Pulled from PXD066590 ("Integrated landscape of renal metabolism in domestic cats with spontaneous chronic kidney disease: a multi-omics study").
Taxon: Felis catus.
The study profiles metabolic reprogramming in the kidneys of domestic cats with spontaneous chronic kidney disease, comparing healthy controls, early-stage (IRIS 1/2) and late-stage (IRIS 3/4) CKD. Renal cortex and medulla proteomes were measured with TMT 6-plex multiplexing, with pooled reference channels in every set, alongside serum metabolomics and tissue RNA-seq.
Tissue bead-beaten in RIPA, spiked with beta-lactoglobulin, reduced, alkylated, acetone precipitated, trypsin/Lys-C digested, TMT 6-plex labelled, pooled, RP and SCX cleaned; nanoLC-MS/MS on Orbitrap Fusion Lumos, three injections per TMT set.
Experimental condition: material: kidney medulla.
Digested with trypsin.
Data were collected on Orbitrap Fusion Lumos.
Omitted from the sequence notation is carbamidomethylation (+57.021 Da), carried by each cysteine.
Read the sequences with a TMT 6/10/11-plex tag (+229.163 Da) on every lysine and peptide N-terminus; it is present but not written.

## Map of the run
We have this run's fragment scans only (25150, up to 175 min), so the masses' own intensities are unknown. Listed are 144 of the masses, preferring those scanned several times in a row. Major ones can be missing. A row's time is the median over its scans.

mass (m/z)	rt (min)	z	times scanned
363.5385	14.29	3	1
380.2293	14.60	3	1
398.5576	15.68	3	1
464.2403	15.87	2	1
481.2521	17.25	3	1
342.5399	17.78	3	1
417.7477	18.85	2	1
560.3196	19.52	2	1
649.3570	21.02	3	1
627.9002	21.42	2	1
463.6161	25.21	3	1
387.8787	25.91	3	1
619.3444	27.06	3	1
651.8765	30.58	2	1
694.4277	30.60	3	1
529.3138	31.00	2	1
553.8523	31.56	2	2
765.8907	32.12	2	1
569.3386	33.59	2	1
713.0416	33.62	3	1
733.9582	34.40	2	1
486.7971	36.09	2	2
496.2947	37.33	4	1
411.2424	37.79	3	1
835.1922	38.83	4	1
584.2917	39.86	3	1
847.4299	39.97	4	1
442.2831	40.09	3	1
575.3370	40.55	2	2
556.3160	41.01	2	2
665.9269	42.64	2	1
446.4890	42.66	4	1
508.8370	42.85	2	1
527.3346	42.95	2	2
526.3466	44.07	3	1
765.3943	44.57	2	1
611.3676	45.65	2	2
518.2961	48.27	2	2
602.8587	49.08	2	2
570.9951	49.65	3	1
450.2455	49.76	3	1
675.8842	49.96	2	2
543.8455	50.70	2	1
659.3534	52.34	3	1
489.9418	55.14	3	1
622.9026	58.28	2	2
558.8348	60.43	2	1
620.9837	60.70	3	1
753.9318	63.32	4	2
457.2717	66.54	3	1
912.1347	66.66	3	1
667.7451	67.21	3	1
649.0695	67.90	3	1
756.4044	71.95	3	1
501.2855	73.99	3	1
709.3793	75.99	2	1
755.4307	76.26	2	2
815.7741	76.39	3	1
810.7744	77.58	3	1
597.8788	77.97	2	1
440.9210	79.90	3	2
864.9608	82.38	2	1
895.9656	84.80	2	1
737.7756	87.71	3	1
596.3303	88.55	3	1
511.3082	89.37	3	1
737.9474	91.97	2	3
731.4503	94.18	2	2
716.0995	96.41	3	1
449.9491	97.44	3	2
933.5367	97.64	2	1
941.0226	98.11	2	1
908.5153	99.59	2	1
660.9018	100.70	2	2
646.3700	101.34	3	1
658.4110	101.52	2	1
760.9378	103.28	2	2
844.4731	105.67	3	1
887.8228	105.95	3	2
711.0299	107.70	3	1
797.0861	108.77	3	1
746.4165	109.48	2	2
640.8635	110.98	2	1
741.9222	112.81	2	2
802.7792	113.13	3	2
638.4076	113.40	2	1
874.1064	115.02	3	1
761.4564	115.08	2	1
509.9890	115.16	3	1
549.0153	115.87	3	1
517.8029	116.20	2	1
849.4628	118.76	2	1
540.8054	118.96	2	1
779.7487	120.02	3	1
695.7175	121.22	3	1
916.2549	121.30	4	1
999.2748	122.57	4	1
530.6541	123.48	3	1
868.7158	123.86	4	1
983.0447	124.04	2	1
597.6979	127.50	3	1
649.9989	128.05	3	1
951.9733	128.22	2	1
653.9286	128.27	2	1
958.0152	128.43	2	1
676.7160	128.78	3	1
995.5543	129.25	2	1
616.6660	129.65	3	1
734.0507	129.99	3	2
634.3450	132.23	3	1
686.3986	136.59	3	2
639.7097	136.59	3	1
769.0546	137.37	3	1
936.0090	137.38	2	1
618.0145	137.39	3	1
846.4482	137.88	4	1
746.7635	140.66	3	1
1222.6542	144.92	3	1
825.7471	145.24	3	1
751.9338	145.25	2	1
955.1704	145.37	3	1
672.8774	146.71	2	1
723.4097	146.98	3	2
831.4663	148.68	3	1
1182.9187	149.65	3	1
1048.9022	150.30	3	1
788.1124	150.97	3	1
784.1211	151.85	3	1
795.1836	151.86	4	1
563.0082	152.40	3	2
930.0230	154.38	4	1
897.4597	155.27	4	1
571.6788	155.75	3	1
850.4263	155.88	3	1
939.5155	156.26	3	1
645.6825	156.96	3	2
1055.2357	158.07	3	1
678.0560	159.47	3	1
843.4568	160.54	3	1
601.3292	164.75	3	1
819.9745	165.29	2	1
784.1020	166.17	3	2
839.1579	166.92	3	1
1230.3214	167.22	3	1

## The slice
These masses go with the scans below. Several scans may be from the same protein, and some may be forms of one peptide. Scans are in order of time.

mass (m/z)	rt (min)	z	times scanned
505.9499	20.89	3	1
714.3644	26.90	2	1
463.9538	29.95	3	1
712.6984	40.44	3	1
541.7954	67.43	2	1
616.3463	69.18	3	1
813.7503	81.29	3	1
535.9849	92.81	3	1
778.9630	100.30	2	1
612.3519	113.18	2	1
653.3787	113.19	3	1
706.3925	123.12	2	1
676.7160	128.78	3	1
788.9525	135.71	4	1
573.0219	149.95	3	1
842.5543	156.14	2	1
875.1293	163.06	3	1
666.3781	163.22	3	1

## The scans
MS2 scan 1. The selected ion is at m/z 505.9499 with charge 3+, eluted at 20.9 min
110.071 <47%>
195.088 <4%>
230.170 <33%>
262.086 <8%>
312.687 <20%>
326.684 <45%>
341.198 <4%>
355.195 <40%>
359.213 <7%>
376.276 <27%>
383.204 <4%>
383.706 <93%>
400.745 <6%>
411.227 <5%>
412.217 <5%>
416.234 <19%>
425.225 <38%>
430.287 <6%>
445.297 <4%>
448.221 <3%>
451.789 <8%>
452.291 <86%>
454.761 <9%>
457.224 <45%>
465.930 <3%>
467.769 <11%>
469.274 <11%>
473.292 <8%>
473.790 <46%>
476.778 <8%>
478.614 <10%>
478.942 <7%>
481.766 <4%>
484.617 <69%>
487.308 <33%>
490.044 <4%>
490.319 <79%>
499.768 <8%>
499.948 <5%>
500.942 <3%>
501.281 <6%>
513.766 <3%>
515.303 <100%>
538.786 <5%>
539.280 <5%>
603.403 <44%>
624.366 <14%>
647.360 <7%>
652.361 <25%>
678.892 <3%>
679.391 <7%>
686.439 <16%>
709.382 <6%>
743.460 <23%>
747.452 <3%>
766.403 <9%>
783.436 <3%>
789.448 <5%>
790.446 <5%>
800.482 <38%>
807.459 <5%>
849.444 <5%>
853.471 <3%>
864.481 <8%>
Interpreted peaks:
| m/z | ion |
|---|---|
| 376.276 | y1 +K |
| 490.319 | y2 +N |
| 603.403 | y3 +I |
| 807.459 | y5 +GM[Oxidation] |
| 864.481 | y6 +G |
| 359.213 | b1 +E |
| 416.234 | b2 +G |
| 515.303 | b3 +V |
| 652.361 | b4 +H |
| 326.684 | b4++ |
| 709.382 | b5 +G |
| 355.195 | b5++ |
| 766.403 | b6 +G |
| 383.706 | b6++ |
| 457.224 | b7++ +M[Oxidation] |
| 513.766 | b8++ +I |
| 473.292 | y2-NH3 |
| 686.439 | y4-CH4SO |
| 743.460 | y5-CH4SO |
| 800.482 | y6-CH4SO |
| 849.444 | b7-CH4SO |
| 448.221 | b7-H2O++ |
| 487.308 | a3 |
| 624.366 | a4 |
| 484.617 | p-CH4SO+++ |
| 499.948 | p-H2O+++ |
| 195.088 | int HG |
| 262.086 | int GGM[Oxidation] |
| 110.071 | imm H |
| 230.170 | tag ion |
Leading candidate: EGVHGGM[Oxidation]INK
Estimated confidence: 0.99

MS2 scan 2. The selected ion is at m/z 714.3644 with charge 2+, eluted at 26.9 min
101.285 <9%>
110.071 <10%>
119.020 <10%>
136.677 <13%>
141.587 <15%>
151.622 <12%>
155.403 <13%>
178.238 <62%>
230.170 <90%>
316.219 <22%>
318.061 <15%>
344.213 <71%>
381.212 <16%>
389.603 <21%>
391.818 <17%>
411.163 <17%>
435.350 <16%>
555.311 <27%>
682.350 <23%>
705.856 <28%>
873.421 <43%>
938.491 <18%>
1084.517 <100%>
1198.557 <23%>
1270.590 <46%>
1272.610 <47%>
Interpreted peaks:
| m/z | ion |
|---|---|
| 873.421 | y7 |
| 1084.517 | y9 +PN |
| 344.213 | b1 +N |
| 555.311 | b3 +PN |
| 938.491 | b7 |
| 316.219 | a1 |
| 705.856 | p-NH3++ |
| 230.170 | tag ion |
Leading candidate: NPNPSAQWER
Estimated confidence: 0.90

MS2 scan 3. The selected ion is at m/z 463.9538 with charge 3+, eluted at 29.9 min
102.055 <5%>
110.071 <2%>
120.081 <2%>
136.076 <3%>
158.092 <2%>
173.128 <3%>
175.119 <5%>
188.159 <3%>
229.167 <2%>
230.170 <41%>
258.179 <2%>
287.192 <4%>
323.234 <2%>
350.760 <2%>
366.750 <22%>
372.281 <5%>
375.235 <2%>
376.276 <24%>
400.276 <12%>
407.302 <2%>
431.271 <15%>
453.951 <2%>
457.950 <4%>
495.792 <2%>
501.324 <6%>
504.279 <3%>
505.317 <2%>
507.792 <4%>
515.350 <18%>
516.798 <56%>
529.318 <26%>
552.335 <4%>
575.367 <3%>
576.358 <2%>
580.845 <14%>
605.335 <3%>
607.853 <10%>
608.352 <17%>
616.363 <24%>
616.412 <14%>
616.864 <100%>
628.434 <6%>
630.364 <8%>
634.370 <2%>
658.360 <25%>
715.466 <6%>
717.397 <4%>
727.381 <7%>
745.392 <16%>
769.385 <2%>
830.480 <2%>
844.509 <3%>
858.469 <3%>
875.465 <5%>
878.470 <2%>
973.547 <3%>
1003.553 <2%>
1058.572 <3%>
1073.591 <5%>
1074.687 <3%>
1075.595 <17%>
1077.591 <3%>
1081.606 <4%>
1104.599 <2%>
Interpreted peaks:
| m/z | ion |
|---|---|
| 376.276 | y1 +K |
| 323.234 | y3++ +LR |
| 366.750 | y4++ +S |
| 431.271 | y5++ +E |
| 495.792 | y6++ +E |
| 552.335 | y7++ +I |
| 287.192 | b1 +G |
| 400.276 | b2 +I |
| 529.318 | b3 +E |
| 658.360 | b4 +E |
| 745.392 | b5 +S |
| 858.469 | b6 +L |
| 507.792 | b7++ +R |
| 515.350 | y2-NH3 |
| 258.179 | y2-NH3++ |
| 628.434 | y3-NH3 |
| 715.466 | y4-NH3 |
| 844.509 | y5-NH3 |
| 973.547 | y6-NH3 |
| 727.381 | b5-H2O |
| 372.281 | a2 |
| 501.324 | a3 |
| 630.364 | a4 |
| 717.397 | a5 |
| 830.480 | a6 |
| 457.950 | p-H2O+++ |
| 102.055 | imm E |
| 230.170 | tag ion |
Leading candidate: GIEESLRK
Estimated confidence: 0.99

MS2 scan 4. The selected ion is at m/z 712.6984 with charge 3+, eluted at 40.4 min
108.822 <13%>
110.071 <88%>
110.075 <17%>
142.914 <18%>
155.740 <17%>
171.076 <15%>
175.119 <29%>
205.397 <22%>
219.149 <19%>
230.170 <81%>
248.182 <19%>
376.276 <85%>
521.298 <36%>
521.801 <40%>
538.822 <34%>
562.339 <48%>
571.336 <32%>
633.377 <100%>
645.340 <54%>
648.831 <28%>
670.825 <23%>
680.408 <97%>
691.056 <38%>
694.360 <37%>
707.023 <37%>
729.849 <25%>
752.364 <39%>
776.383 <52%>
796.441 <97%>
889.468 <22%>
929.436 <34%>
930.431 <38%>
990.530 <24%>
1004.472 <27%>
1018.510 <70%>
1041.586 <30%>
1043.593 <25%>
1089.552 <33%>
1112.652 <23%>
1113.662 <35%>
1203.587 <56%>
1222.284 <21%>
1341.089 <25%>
Interpreted peaks:
| m/z | ion |
|---|---|
| 376.276 | y1 +K |
| 562.339 | y3 +AD |
| 633.377 | y4 +A |
| 796.441 | y5 +Y |
| 645.340 | b4 |
| 776.383 | b5 +M |
| 889.468 | b6 +I |
| 1018.510 | b7 +E |
| 1089.552 | b8 +A |
| 1203.587 | b9 +N |
| 670.825 | b10++ +H |
| 752.364 | b11++ +Y |
| 707.023 | p-NH3+++ |
| 110.071 | imm H |
| 230.170 | tag ion |
Leading candidate: TGQEMIEANHYAADK
Estimated confidence: 0.99

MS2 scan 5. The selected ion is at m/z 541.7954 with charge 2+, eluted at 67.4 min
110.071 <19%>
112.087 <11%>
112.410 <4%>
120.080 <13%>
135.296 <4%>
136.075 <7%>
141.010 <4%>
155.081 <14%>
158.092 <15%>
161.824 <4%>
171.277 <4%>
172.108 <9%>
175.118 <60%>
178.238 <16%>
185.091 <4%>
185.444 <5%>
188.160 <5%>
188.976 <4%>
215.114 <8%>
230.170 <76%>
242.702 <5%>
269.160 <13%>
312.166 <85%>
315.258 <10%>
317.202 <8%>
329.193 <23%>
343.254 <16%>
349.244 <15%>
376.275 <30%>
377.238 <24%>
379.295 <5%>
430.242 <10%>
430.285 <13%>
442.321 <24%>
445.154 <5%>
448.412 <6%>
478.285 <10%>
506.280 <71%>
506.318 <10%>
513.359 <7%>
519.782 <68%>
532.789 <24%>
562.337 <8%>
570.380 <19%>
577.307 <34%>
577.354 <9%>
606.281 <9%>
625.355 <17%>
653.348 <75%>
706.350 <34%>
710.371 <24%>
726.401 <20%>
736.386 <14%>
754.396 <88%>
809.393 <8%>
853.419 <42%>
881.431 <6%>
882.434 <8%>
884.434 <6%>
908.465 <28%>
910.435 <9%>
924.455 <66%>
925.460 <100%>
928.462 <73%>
Interpreted peaks:
| m/z | ion |
|---|---|
| 175.118 | y1 +R |
| 329.193 | y3 +PG |
| 430.242 | y4 +T |
| 577.307 | y5 +F |
| 706.350 | y6 +E |
| 377.238 | b1 +F |
| 506.280 | b2 +E |
| 653.348 | b3 +F |
| 754.396 | b4 +T |
| 908.465 | b6 +PG |
| 158.092 | y1-NH3 |
| 215.114 | y2-NH3 |
| 312.166 | y3-NH3 |
| 736.386 | b4-H2O |
| 349.244 | a1 |
| 478.285 | a2 |
| 625.355 | a3 |
| 726.401 | a4 |
| 532.789 | p-H2O++ |
| 155.081 | int PG |
| 112.087 | imm R-NH3 |
| 120.080 | imm F |
| 230.170 | tag ion |
Leading candidate: FEFTPGR
Estimated confidence: 0.98

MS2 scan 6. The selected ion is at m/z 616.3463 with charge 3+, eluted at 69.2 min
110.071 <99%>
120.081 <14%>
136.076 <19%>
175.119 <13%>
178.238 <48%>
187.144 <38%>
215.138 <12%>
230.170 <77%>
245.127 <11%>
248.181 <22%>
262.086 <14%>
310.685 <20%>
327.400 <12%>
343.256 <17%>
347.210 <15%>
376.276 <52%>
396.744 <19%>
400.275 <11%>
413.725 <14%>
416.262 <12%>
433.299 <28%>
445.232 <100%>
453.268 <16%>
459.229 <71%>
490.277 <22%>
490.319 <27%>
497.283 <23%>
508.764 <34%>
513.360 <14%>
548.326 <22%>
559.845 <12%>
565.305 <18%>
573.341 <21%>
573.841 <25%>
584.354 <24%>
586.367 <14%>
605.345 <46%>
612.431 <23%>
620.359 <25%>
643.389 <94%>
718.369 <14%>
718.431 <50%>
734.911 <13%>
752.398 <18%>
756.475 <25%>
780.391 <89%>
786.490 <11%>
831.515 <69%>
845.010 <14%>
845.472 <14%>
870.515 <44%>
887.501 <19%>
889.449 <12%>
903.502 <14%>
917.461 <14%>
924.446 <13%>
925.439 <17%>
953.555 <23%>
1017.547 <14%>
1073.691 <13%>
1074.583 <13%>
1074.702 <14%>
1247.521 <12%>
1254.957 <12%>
Interpreted peaks:
| m/z | ion |
|---|---|
| 376.276 | y1 +K |
| 490.319 | y2 +N |
| 605.345 | y3 +D |
| 718.431 | y4 +L |
| 831.515 | y5 +L |
| 416.262 | y5++ |
| 343.256 | b1 +I |
| 620.359 | b3 +YN |
| 780.391 | b4 +C |
| 459.229 | b5++ +H |
| 508.764 | b6++ +V |
| 565.305 | b7++ +L |
| 752.398 | a4 |
| 110.071 | imm H |
| 136.076 | imm Y |
| 230.170 | tag ion |
Leading candidate: IYNCHVLLDNK
Estimated confidence: 0.99

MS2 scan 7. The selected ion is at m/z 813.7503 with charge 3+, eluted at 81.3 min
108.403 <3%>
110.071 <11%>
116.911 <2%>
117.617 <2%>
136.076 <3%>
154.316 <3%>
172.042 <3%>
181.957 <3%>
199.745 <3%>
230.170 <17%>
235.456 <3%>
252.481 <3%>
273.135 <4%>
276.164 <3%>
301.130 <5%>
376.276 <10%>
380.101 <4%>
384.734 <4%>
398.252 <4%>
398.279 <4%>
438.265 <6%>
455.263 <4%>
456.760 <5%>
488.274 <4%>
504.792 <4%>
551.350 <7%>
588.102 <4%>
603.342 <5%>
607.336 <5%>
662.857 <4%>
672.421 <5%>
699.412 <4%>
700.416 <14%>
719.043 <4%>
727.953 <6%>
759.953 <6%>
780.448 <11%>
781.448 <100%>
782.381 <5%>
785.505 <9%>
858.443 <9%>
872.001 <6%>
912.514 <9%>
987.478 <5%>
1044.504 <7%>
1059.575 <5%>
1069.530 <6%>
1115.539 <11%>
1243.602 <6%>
Interpreted peaks:
| m/z | ion |
|---|---|
| 858.443 | y7 |
| 1044.504 | y9 +AD |
| 1115.539 | y10 +A |
| 1243.602 | y11 +Q |
| 438.265 | b2 +AH |
| 551.350 | b3 +I |
| 912.514 | b6 +VFD |
| 456.760 | b6++ |
| 1059.575 | b7 +F |
| 662.857 | b9++ +HQ |
| 110.071 | imm H |
| 230.170 | tag ion |
Leading candidate: AHIVFDFHQAADGIQEQQR
Estimated confidence: 0.90

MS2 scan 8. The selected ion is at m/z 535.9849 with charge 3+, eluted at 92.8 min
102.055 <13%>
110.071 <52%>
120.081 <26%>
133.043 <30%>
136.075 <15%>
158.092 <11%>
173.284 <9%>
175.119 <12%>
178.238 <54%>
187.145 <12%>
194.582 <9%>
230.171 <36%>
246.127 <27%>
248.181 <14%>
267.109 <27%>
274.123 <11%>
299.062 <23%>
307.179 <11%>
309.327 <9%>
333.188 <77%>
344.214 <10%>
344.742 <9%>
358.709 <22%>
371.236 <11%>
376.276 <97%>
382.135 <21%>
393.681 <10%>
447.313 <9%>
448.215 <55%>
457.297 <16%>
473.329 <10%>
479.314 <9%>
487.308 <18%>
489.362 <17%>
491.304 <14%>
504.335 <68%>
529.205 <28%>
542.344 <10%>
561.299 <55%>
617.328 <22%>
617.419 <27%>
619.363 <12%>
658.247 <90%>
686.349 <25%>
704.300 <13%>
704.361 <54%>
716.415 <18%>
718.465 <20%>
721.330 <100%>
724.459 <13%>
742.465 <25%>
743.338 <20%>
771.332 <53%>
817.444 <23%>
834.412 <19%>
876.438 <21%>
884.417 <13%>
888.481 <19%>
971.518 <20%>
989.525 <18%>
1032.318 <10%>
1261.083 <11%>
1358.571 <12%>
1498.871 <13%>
Interpreted peaks:
| m/z | ion |
|---|---|
| 376.276 | y1 +K |
| 504.335 | y2 +Q |
| 617.419 | y3 +I |
| 718.465 | y4 +T |
| 344.214 | b1 +N |
| 457.297 | b2 +I |
| 617.328 | b3 +C |
| 704.361 | b4 +S |
| 817.444 | b5 +L |
| 888.481 | b6 +A |
| 989.525 | b7 +T |
| 487.308 | y2-NH3 |
| 686.349 | b4-H2O |
| 971.518 | b7-H2O |
| 133.043 | imm C(cam) |
| 230.171 | tag ion |
Leading candidate: NICSLATIQK
Estimated confidence: 0.99

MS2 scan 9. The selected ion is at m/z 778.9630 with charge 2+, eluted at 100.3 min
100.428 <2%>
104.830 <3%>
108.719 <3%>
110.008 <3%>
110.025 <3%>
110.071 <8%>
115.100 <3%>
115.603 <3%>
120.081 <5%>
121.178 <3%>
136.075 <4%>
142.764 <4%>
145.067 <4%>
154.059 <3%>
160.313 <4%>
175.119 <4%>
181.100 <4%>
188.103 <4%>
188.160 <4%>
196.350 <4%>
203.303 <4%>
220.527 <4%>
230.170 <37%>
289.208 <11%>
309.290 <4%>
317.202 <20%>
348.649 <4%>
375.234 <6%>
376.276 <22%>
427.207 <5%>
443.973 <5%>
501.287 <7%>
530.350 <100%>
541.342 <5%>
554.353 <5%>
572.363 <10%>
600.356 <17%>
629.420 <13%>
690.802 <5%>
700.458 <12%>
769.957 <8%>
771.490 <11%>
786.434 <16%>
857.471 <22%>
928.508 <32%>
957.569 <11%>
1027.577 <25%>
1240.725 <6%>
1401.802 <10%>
Interpreted peaks:
| m/z | ion |
|---|---|
| 376.276 | y1 +K |
| 530.350 | y3 +PG |
| 629.420 | y4 +V |
| 700.458 | y5 +A |
| 771.490 | y6 +A |
| 957.569 | y7 +W |
| 1240.725 | y10 +PSV |
| 317.202 | b1 +S |
| 501.287 | b3 +PS |
| 600.356 | b4 +V |
| 786.434 | b5 +W |
| 857.471 | b6 +A |
| 928.508 | b7 +A |
| 1027.577 | b8 +V |
| 289.208 | a1 |
| 572.363 | a4 |
| 769.957 | p-H2O++ |
| 230.170 | tag ion |
Leading candidate: SPSVWAAVPGK
Estimated confidence: 0.99

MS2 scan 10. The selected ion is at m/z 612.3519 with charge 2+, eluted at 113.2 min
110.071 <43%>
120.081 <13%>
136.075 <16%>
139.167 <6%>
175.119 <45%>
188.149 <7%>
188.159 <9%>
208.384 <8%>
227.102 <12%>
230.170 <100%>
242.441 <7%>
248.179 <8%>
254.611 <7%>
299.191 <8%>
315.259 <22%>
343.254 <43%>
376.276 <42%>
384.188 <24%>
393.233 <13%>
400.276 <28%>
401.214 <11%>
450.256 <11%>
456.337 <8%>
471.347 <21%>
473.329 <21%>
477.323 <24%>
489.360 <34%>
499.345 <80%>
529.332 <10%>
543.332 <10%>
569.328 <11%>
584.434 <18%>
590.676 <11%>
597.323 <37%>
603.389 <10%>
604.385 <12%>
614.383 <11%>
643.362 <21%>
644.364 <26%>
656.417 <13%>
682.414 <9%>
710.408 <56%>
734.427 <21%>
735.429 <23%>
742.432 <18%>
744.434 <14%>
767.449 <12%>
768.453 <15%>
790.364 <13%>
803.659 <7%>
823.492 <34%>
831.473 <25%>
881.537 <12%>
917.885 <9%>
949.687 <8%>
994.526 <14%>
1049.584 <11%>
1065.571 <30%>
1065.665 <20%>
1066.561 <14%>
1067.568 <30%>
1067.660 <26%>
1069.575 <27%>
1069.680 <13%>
Interpreted peaks:
| m/z | ion |
|---|---|
| 175.119 | y1 +R |
| 401.214 | y3 +PE |
| 831.473 | y7 |
| 393.233 | b1 +Y |
| 450.256 | b2 +G |
| 597.323 | b3 +F |
| 710.408 | b4 +L |
| 823.492 | b5 +L |
| 1049.584 | b7 +PE |
| 384.188 | y3-NH3 |
| 569.328 | a3 |
| 682.414 | a4 |
| 120.081 | imm F |
| 136.075 | imm Y |
| 230.170 | tag ion |
Leading candidate: YGFLLPER
Estimated confidence: 0.98

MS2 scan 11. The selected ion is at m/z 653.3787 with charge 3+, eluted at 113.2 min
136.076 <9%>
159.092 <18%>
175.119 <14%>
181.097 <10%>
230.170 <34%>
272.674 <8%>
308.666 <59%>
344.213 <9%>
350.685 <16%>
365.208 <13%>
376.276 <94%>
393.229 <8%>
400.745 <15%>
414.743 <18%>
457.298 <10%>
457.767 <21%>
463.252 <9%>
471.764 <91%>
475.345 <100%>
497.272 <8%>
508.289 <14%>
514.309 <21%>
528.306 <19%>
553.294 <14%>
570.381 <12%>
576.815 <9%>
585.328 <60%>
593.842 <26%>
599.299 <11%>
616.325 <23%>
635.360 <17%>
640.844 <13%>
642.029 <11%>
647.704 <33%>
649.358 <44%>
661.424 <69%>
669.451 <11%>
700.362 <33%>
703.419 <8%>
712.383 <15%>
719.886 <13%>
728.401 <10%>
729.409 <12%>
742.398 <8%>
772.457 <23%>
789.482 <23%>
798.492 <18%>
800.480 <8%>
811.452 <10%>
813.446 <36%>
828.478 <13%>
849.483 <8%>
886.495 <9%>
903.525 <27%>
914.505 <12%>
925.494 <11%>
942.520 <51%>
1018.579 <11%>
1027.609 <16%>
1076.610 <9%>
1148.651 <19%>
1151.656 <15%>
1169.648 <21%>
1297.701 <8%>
Interpreted peaks:
| m/z | ion |
|---|---|
| 376.276 | y1 +K |
| 475.345 | y2 +V |
| 661.424 | y3 +W |
| 789.482 | y4 +Q |
| 903.525 | y5 +N |
| 616.325 | b3 +RDD |
| 308.666 | b3++ |
| 729.409 | b4 +L |
| 365.208 | b4++ |
| 828.478 | b5 +V |
| 414.743 | b5++ |
| 942.520 | b6 +N |
| 471.764 | b6++ |
| 528.306 | b7++ +I |
| 1169.648 | b8 +N |
| 585.328 | b8++ |
| 1297.701 | b9 +Q |
| 649.358 | b9++ |
| 742.398 | b10++ +W |
| 772.457 | y4-NH3 |
| 886.495 | y5-NH3 |
| 599.299 | b3-NH3 |
| 712.383 | b4-NH3 |
| 811.452 | b5-NH3 |
| 925.494 | b6-NH3 |
| 463.252 | b6-NH3++ |
| 576.815 | b8-NH3++ |
| 640.844 | b9-NH3++ |
| 800.480 | a5 |
| 647.704 | p-NH3+++ |
| 159.092 | imm W |
| 230.170 | tag ion |
Leading candidate: RDDLVNINQWVK
Estimated confidence: 0.99

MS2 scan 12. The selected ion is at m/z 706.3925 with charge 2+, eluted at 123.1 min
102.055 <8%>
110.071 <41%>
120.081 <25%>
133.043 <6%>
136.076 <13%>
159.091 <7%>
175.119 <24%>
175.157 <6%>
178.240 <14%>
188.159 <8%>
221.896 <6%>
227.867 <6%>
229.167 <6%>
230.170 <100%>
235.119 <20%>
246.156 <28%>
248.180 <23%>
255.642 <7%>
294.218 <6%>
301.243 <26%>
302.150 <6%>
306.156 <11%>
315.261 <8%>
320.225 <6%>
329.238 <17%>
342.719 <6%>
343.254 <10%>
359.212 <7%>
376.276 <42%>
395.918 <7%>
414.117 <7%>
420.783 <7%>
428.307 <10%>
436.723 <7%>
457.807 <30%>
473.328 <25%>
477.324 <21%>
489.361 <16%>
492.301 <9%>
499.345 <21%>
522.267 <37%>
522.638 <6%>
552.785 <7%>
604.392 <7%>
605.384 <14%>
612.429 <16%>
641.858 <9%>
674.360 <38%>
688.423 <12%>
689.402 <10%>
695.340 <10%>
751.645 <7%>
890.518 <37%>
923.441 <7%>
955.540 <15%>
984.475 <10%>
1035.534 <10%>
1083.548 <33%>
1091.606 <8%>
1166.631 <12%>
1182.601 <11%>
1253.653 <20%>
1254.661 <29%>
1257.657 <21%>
Interpreted peaks:
| m/z | ion |
|---|---|
| 175.119 | y1 +R |
| 246.156 | y2 +A |
| 522.267 | y4 +FE |
| 984.475 | y8 |
| 1083.548 | y9 +V |
| 329.238 | b1 +V |
| 428.307 | b2 +V |
| 499.345 | b3 +A |
| 612.429 | b4 +L |
| 890.518 | b6 +YD |
| 1166.631 | b8 +FE |
| 301.243 | a1 |
| 102.055 | imm E |
| 120.081 | imm F |
| 136.076 | imm Y |
| 230.170 | tag ion |
Leading candidate: VVALYDFEAR
Estimated confidence: 0.99

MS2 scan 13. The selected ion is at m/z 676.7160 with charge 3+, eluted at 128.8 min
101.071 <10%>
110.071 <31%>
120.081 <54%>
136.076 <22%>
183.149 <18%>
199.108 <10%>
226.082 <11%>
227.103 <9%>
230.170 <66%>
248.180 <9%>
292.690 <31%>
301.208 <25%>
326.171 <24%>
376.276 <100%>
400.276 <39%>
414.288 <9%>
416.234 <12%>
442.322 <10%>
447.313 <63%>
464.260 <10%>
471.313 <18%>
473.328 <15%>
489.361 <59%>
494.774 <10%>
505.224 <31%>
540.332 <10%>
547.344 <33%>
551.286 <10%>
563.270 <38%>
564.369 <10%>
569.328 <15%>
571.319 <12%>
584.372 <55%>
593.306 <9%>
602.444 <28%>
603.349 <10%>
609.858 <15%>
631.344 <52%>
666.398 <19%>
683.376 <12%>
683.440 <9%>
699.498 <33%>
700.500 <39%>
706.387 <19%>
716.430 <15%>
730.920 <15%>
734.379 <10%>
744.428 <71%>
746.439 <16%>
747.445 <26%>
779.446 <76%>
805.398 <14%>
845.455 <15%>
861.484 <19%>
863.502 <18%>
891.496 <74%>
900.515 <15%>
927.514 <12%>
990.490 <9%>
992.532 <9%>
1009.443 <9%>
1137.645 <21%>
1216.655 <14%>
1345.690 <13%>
Interpreted peaks:
| m/z | ion |
|---|---|
| 376.276 | y1 +K |
| 447.313 | y2 +A |
| 584.372 | y3 +H |
| 292.690 | y3++ |
| 683.440 | y4 +V |
| 927.514 | y6 +DE |
| 464.260 | y6++ |
| 1137.645 | y8 +PL |
| 569.328 | y8++ |
| 301.208 | b1 +A |
| 471.313 | b3 +GL |
| 631.344 | b4 +C |
| 744.428 | b5 +L |
| 891.496 | b6 +F |
| 1216.655 | b9 +PLD |
| 603.349 | a4 |
| 716.430 | a5 |
| 863.502 | a6 |
| 326.171 | int PLD |
| 110.071 | imm H |
| 120.081 | imm F |
| 230.170 | tag ion |
Leading candidate: AGLCLFPLDEVHAK
Estimated confidence: 0.99

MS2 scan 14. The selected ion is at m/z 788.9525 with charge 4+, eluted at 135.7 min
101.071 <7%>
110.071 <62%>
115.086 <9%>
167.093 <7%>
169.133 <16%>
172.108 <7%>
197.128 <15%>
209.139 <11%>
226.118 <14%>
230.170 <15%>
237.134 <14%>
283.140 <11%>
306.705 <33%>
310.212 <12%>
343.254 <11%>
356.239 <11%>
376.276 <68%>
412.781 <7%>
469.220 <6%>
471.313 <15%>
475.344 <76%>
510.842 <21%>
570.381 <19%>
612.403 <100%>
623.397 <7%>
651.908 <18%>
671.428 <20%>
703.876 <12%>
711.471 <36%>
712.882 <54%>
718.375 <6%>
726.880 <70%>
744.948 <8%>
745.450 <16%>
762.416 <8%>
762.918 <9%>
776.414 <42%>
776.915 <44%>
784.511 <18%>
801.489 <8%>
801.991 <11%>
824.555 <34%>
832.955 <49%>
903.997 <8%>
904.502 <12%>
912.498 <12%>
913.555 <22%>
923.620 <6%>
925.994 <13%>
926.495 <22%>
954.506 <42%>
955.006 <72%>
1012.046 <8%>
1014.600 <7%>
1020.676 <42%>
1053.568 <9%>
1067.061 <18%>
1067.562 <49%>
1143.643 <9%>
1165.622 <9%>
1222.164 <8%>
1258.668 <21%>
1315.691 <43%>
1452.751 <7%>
Interpreted peaks:
| m/z | ion |
|---|---|
| 376.276 | y1 +K |
| 475.344 | y2 +V |
| 612.403 | y3 +H |
| 306.705 | y3++ |
| 711.471 | y4 +V |
| 356.239 | y4++ |
| 824.555 | y5 +L |
| 412.781 | y5++ |
| 923.620 | y6 +V |
| 1020.676 | y7 +P |
| 510.842 | y7++ |
| 623.397 | y9++ +PQ |
| 651.908 | y10++ +G |
| 744.948 | y11++ +W |
| 801.489 | y12++ +L |
| 343.254 | b1 +L |
| 471.313 | b2 +Q |
| 570.381 | b3 +V |
| 671.428 | b4 +T |
| 784.511 | b5 +L |
| 913.555 | b6 +E |
| 1014.600 | b7 +T |
| 1143.643 | b8 +E |
| 1258.668 | b9 +D |
| 1315.691 | b10 +G |
| 1452.751 | b11 +H |
| 726.880 | b11++ |
| 776.414 | b12++ +V |
| 832.955 | b13++ +L |
| 925.994 | b14++ +W |
| 954.506 | b15++ +G |
| 1067.061 | b17++ +PQ |
| 169.133 | int PV-CO |
| 197.128 | int PV |
| 209.139 | int HV-CO |
| 226.118 | int PQ |
| 237.134 | int HV |
| 283.140 | int GPQ |
| 310.212 | int PVL |
| 469.220 | int WGPQ |
| 101.071 | imm Q |
| 110.071 | imm H |
| 230.170 | tag ion |
| 776.915 | b12++ isotope |
| 801.991 | y12++ isotope |
| 926.495 | b14++ isotope |
| 955.006 | b15++ isotope |
Leading candidate: LQVTLETEDGHVLWGPQPVLVHVK
Estimated confidence: 0.99

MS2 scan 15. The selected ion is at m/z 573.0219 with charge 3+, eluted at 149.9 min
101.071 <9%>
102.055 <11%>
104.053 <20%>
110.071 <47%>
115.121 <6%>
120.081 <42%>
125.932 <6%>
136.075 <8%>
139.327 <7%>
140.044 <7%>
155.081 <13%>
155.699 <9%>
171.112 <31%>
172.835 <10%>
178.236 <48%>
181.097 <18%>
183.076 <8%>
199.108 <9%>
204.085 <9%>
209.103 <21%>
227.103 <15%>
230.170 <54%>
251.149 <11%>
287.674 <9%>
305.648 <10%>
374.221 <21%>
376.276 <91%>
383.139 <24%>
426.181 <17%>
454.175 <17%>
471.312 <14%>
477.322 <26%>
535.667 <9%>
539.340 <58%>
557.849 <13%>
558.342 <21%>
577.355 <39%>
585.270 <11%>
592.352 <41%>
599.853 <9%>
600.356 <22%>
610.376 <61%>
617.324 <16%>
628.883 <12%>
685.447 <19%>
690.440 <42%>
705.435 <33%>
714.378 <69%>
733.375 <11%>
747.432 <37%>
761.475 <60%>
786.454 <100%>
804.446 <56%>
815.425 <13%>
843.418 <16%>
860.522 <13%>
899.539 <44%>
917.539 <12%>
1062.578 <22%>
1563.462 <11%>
Interpreted peaks:
| m/z | ion |
|---|---|
| 376.276 | y1 +K |
| 477.322 | y2 +T |
| 592.352 | y3 +D |
| 705.435 | y4 +L |
| 471.312 | b2 +LQ |
| 558.342 | b3 +S |
| 786.454 | b5 +LD |
| 899.539 | b6 +L |
| 287.674 | y3-H2O++ |
| 101.071 | imm Q |
| 230.170 | tag ion |
Leading candidate: LQSLDLLLDTK
Estimated confidence: 0.99

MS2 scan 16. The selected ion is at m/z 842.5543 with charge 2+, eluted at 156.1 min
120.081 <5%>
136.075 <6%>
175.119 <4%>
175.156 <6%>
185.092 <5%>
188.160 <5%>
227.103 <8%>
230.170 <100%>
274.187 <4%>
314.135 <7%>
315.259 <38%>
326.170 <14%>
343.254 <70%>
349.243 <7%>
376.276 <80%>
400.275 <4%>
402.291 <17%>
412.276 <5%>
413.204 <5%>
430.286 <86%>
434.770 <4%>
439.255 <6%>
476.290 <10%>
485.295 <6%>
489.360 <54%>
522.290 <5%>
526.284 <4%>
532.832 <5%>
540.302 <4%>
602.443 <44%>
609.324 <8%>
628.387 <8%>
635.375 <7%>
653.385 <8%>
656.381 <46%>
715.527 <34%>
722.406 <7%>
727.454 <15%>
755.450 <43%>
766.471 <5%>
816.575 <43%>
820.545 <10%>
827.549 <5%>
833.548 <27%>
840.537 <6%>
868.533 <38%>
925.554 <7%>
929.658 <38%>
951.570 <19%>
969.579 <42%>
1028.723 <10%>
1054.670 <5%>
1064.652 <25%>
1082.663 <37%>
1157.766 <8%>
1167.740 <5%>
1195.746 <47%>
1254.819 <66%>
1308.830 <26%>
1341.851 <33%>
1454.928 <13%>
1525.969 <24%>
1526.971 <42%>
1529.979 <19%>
Interpreted peaks:
| m/z | ion |
|---|---|
| 376.276 | y1 +K |
| 489.360 | y2 +I |
| 602.443 | y3 +L |
| 715.527 | y4 +L |
| 816.575 | y5 +T |
| 929.658 | y6 +L |
| 1028.723 | y7 +V |
| 1157.766 | y8 +E |
| 1254.819 | y9 +P |
| 1341.851 | y10 +S |
| 343.254 | b1 +L |
| 430.286 | b2 +S |
| 656.381 | b4 +PE |
| 755.450 | b5 +V |
| 868.533 | b6 +L |
| 969.579 | b7 +T |
| 1082.663 | b8 +L |
| 1195.746 | b9 +L |
| 1308.830 | b10 +I |
| 400.275 | y5-NH3++ |
| 412.276 | b2-H2O |
| 951.570 | b7-H2O |
| 1064.652 | b8-H2O |
| 315.259 | a1 |
| 402.291 | a2 |
| 628.387 | a4 |
| 727.454 | a5 |
| 840.537 | a6 |
| 1054.670 | a8 |
| 833.548 | p-H2O++ |
| 185.092 | int SP |
| 227.103 | int PE |
| 314.135 | int SPE |
| 326.170 | int PEV |
| 413.204 | int SPEV |
| 439.255 | int PEVL |
| 540.302 | int PEVLT |
| 653.385 | int PEVLTL |
| 230.170 | tag ion |
Leading candidate: LSPEVLTLLIK
Estimated confidence: 0.99

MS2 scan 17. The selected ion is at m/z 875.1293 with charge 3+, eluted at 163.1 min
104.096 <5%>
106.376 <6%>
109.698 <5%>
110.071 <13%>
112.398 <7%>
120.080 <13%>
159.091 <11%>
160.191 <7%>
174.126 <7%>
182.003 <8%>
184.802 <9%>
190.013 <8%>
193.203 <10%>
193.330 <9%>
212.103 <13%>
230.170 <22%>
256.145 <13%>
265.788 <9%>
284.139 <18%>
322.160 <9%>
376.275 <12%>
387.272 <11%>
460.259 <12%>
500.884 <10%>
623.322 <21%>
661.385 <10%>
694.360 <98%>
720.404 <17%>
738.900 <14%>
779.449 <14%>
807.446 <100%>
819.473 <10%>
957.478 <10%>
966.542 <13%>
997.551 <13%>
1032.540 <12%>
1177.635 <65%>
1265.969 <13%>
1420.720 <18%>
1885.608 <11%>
Interpreted peaks:
| m/z | ion |
|---|---|
| 387.272 | y3 +VIR |
| 720.404 | y6 +FAD |
| 819.473 | y7 +V |
| 966.542 | y8 +F |
| 1177.635 | y10 +PN |
| 1420.720 | y12 +NE |
| 460.259 | b2 +TE |
| 623.322 | b3 +Y |
| 694.360 | b4 +A |
| 807.446 | b5 +I |
| 779.449 | a5 |
| 212.103 | int PN |
| 256.145 | int PW-CO |
| 284.139 | int PW |
| 120.080 | imm F |
| 159.091 | imm W |
| 230.170 | tag ion |
Leading candidate: TEYAIPWLNEPNFVFADVIR
Estimated confidence: 0.99

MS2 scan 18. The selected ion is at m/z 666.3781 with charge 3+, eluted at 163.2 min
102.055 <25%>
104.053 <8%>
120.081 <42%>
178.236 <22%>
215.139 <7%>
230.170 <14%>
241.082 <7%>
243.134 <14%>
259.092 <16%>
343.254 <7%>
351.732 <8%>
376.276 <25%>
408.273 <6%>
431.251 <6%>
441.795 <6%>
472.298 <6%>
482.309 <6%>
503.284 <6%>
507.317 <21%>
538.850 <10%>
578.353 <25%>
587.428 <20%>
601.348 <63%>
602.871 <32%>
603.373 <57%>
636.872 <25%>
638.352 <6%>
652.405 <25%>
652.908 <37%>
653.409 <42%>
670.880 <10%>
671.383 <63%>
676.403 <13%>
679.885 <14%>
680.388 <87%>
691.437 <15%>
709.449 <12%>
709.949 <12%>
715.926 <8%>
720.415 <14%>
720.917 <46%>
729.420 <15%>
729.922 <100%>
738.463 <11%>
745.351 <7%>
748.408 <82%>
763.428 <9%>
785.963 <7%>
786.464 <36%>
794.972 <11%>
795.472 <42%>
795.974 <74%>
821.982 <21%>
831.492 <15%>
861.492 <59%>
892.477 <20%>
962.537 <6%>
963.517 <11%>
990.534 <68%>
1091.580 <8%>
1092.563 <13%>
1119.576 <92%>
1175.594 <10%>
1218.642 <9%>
Interpreted peaks:
| m/z | ion |
|---|---|
| 376.276 | y1 +K |
| 507.317 | y2 +M |
| 578.353 | y3 +A |
| 691.437 | y4 +L |
| 676.403 | b3 +FWL |
| 763.428 | b4 +S |
| 892.477 | b5 +E |
| 963.517 | b6 +A |
| 1092.563 | b7 +E |
| 1175.594 | b8-H2O |
| 102.055 | imm E |
| 104.053 | imm M |
| 120.081 | imm F |
| 230.170 | tag ion |
Leading candidate: FWLSEAETLLAMK
Estimated confidence: 0.90

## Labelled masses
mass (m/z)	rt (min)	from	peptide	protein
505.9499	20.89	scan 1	EGVHGGM[Oxidation]INK	PFN1
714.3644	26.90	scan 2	NPNPSAQWER	SERPINF2
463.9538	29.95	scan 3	GIEESLRK	HADH
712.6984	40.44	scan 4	TGQEMIEANHYAADK	SPTA1
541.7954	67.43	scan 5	FEFTPGR	OXSR1
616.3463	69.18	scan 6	IYNCHVLLDNK	NIT1
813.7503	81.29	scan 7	AHIVFDFHQAADGIQEQQR	ADSS2
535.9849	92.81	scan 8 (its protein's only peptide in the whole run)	NICSLATIQK	WIPI2 (rests on one peptide)
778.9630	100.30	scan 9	SPSVWAAVPGK	PFN1
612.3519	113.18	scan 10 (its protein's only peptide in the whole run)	YGFLLPER	CPB2 (rests on one peptide)
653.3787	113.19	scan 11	RDDLVNINQWVK	SERPINF2
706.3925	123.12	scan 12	VVALYDFEAR	SPTA1
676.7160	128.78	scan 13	AGLCLFPLDEVHAK	UBA7
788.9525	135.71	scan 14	LQVTLETEDGHVLWGPQPVLVHVK	CDH16
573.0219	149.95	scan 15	LQSLDLLLDTK	FMNL3
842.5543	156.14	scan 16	LSPEVLTLLIK	LONP1
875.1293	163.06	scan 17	TEYAIPWLNEPNFVFADVIR	SEMA4D
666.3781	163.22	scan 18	FWLSEAETLLAMK	SPTA1

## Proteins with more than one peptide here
- Scans 1 and 9: 2 peptides of Profilin (PFN1, A0ABI7ZTY4). These scans cover residues 69-79 and 158-167 of its 181 residues.
- Scans 2 and 11: 2 peptides of Serpin domain-containing protein (SERPINF2, A0ABI8AJH7). These scans cover residues 206-217 and 443-452 of its 499 residues.
- Scans 4, 12 and 18: 3 peptides of Spectrin alpha, erythrocytic 1 (SPTA1, A0ABI7X200). These scans cover residues 634-648, 1001-1010 and 1640-1652 of its 2436 residues.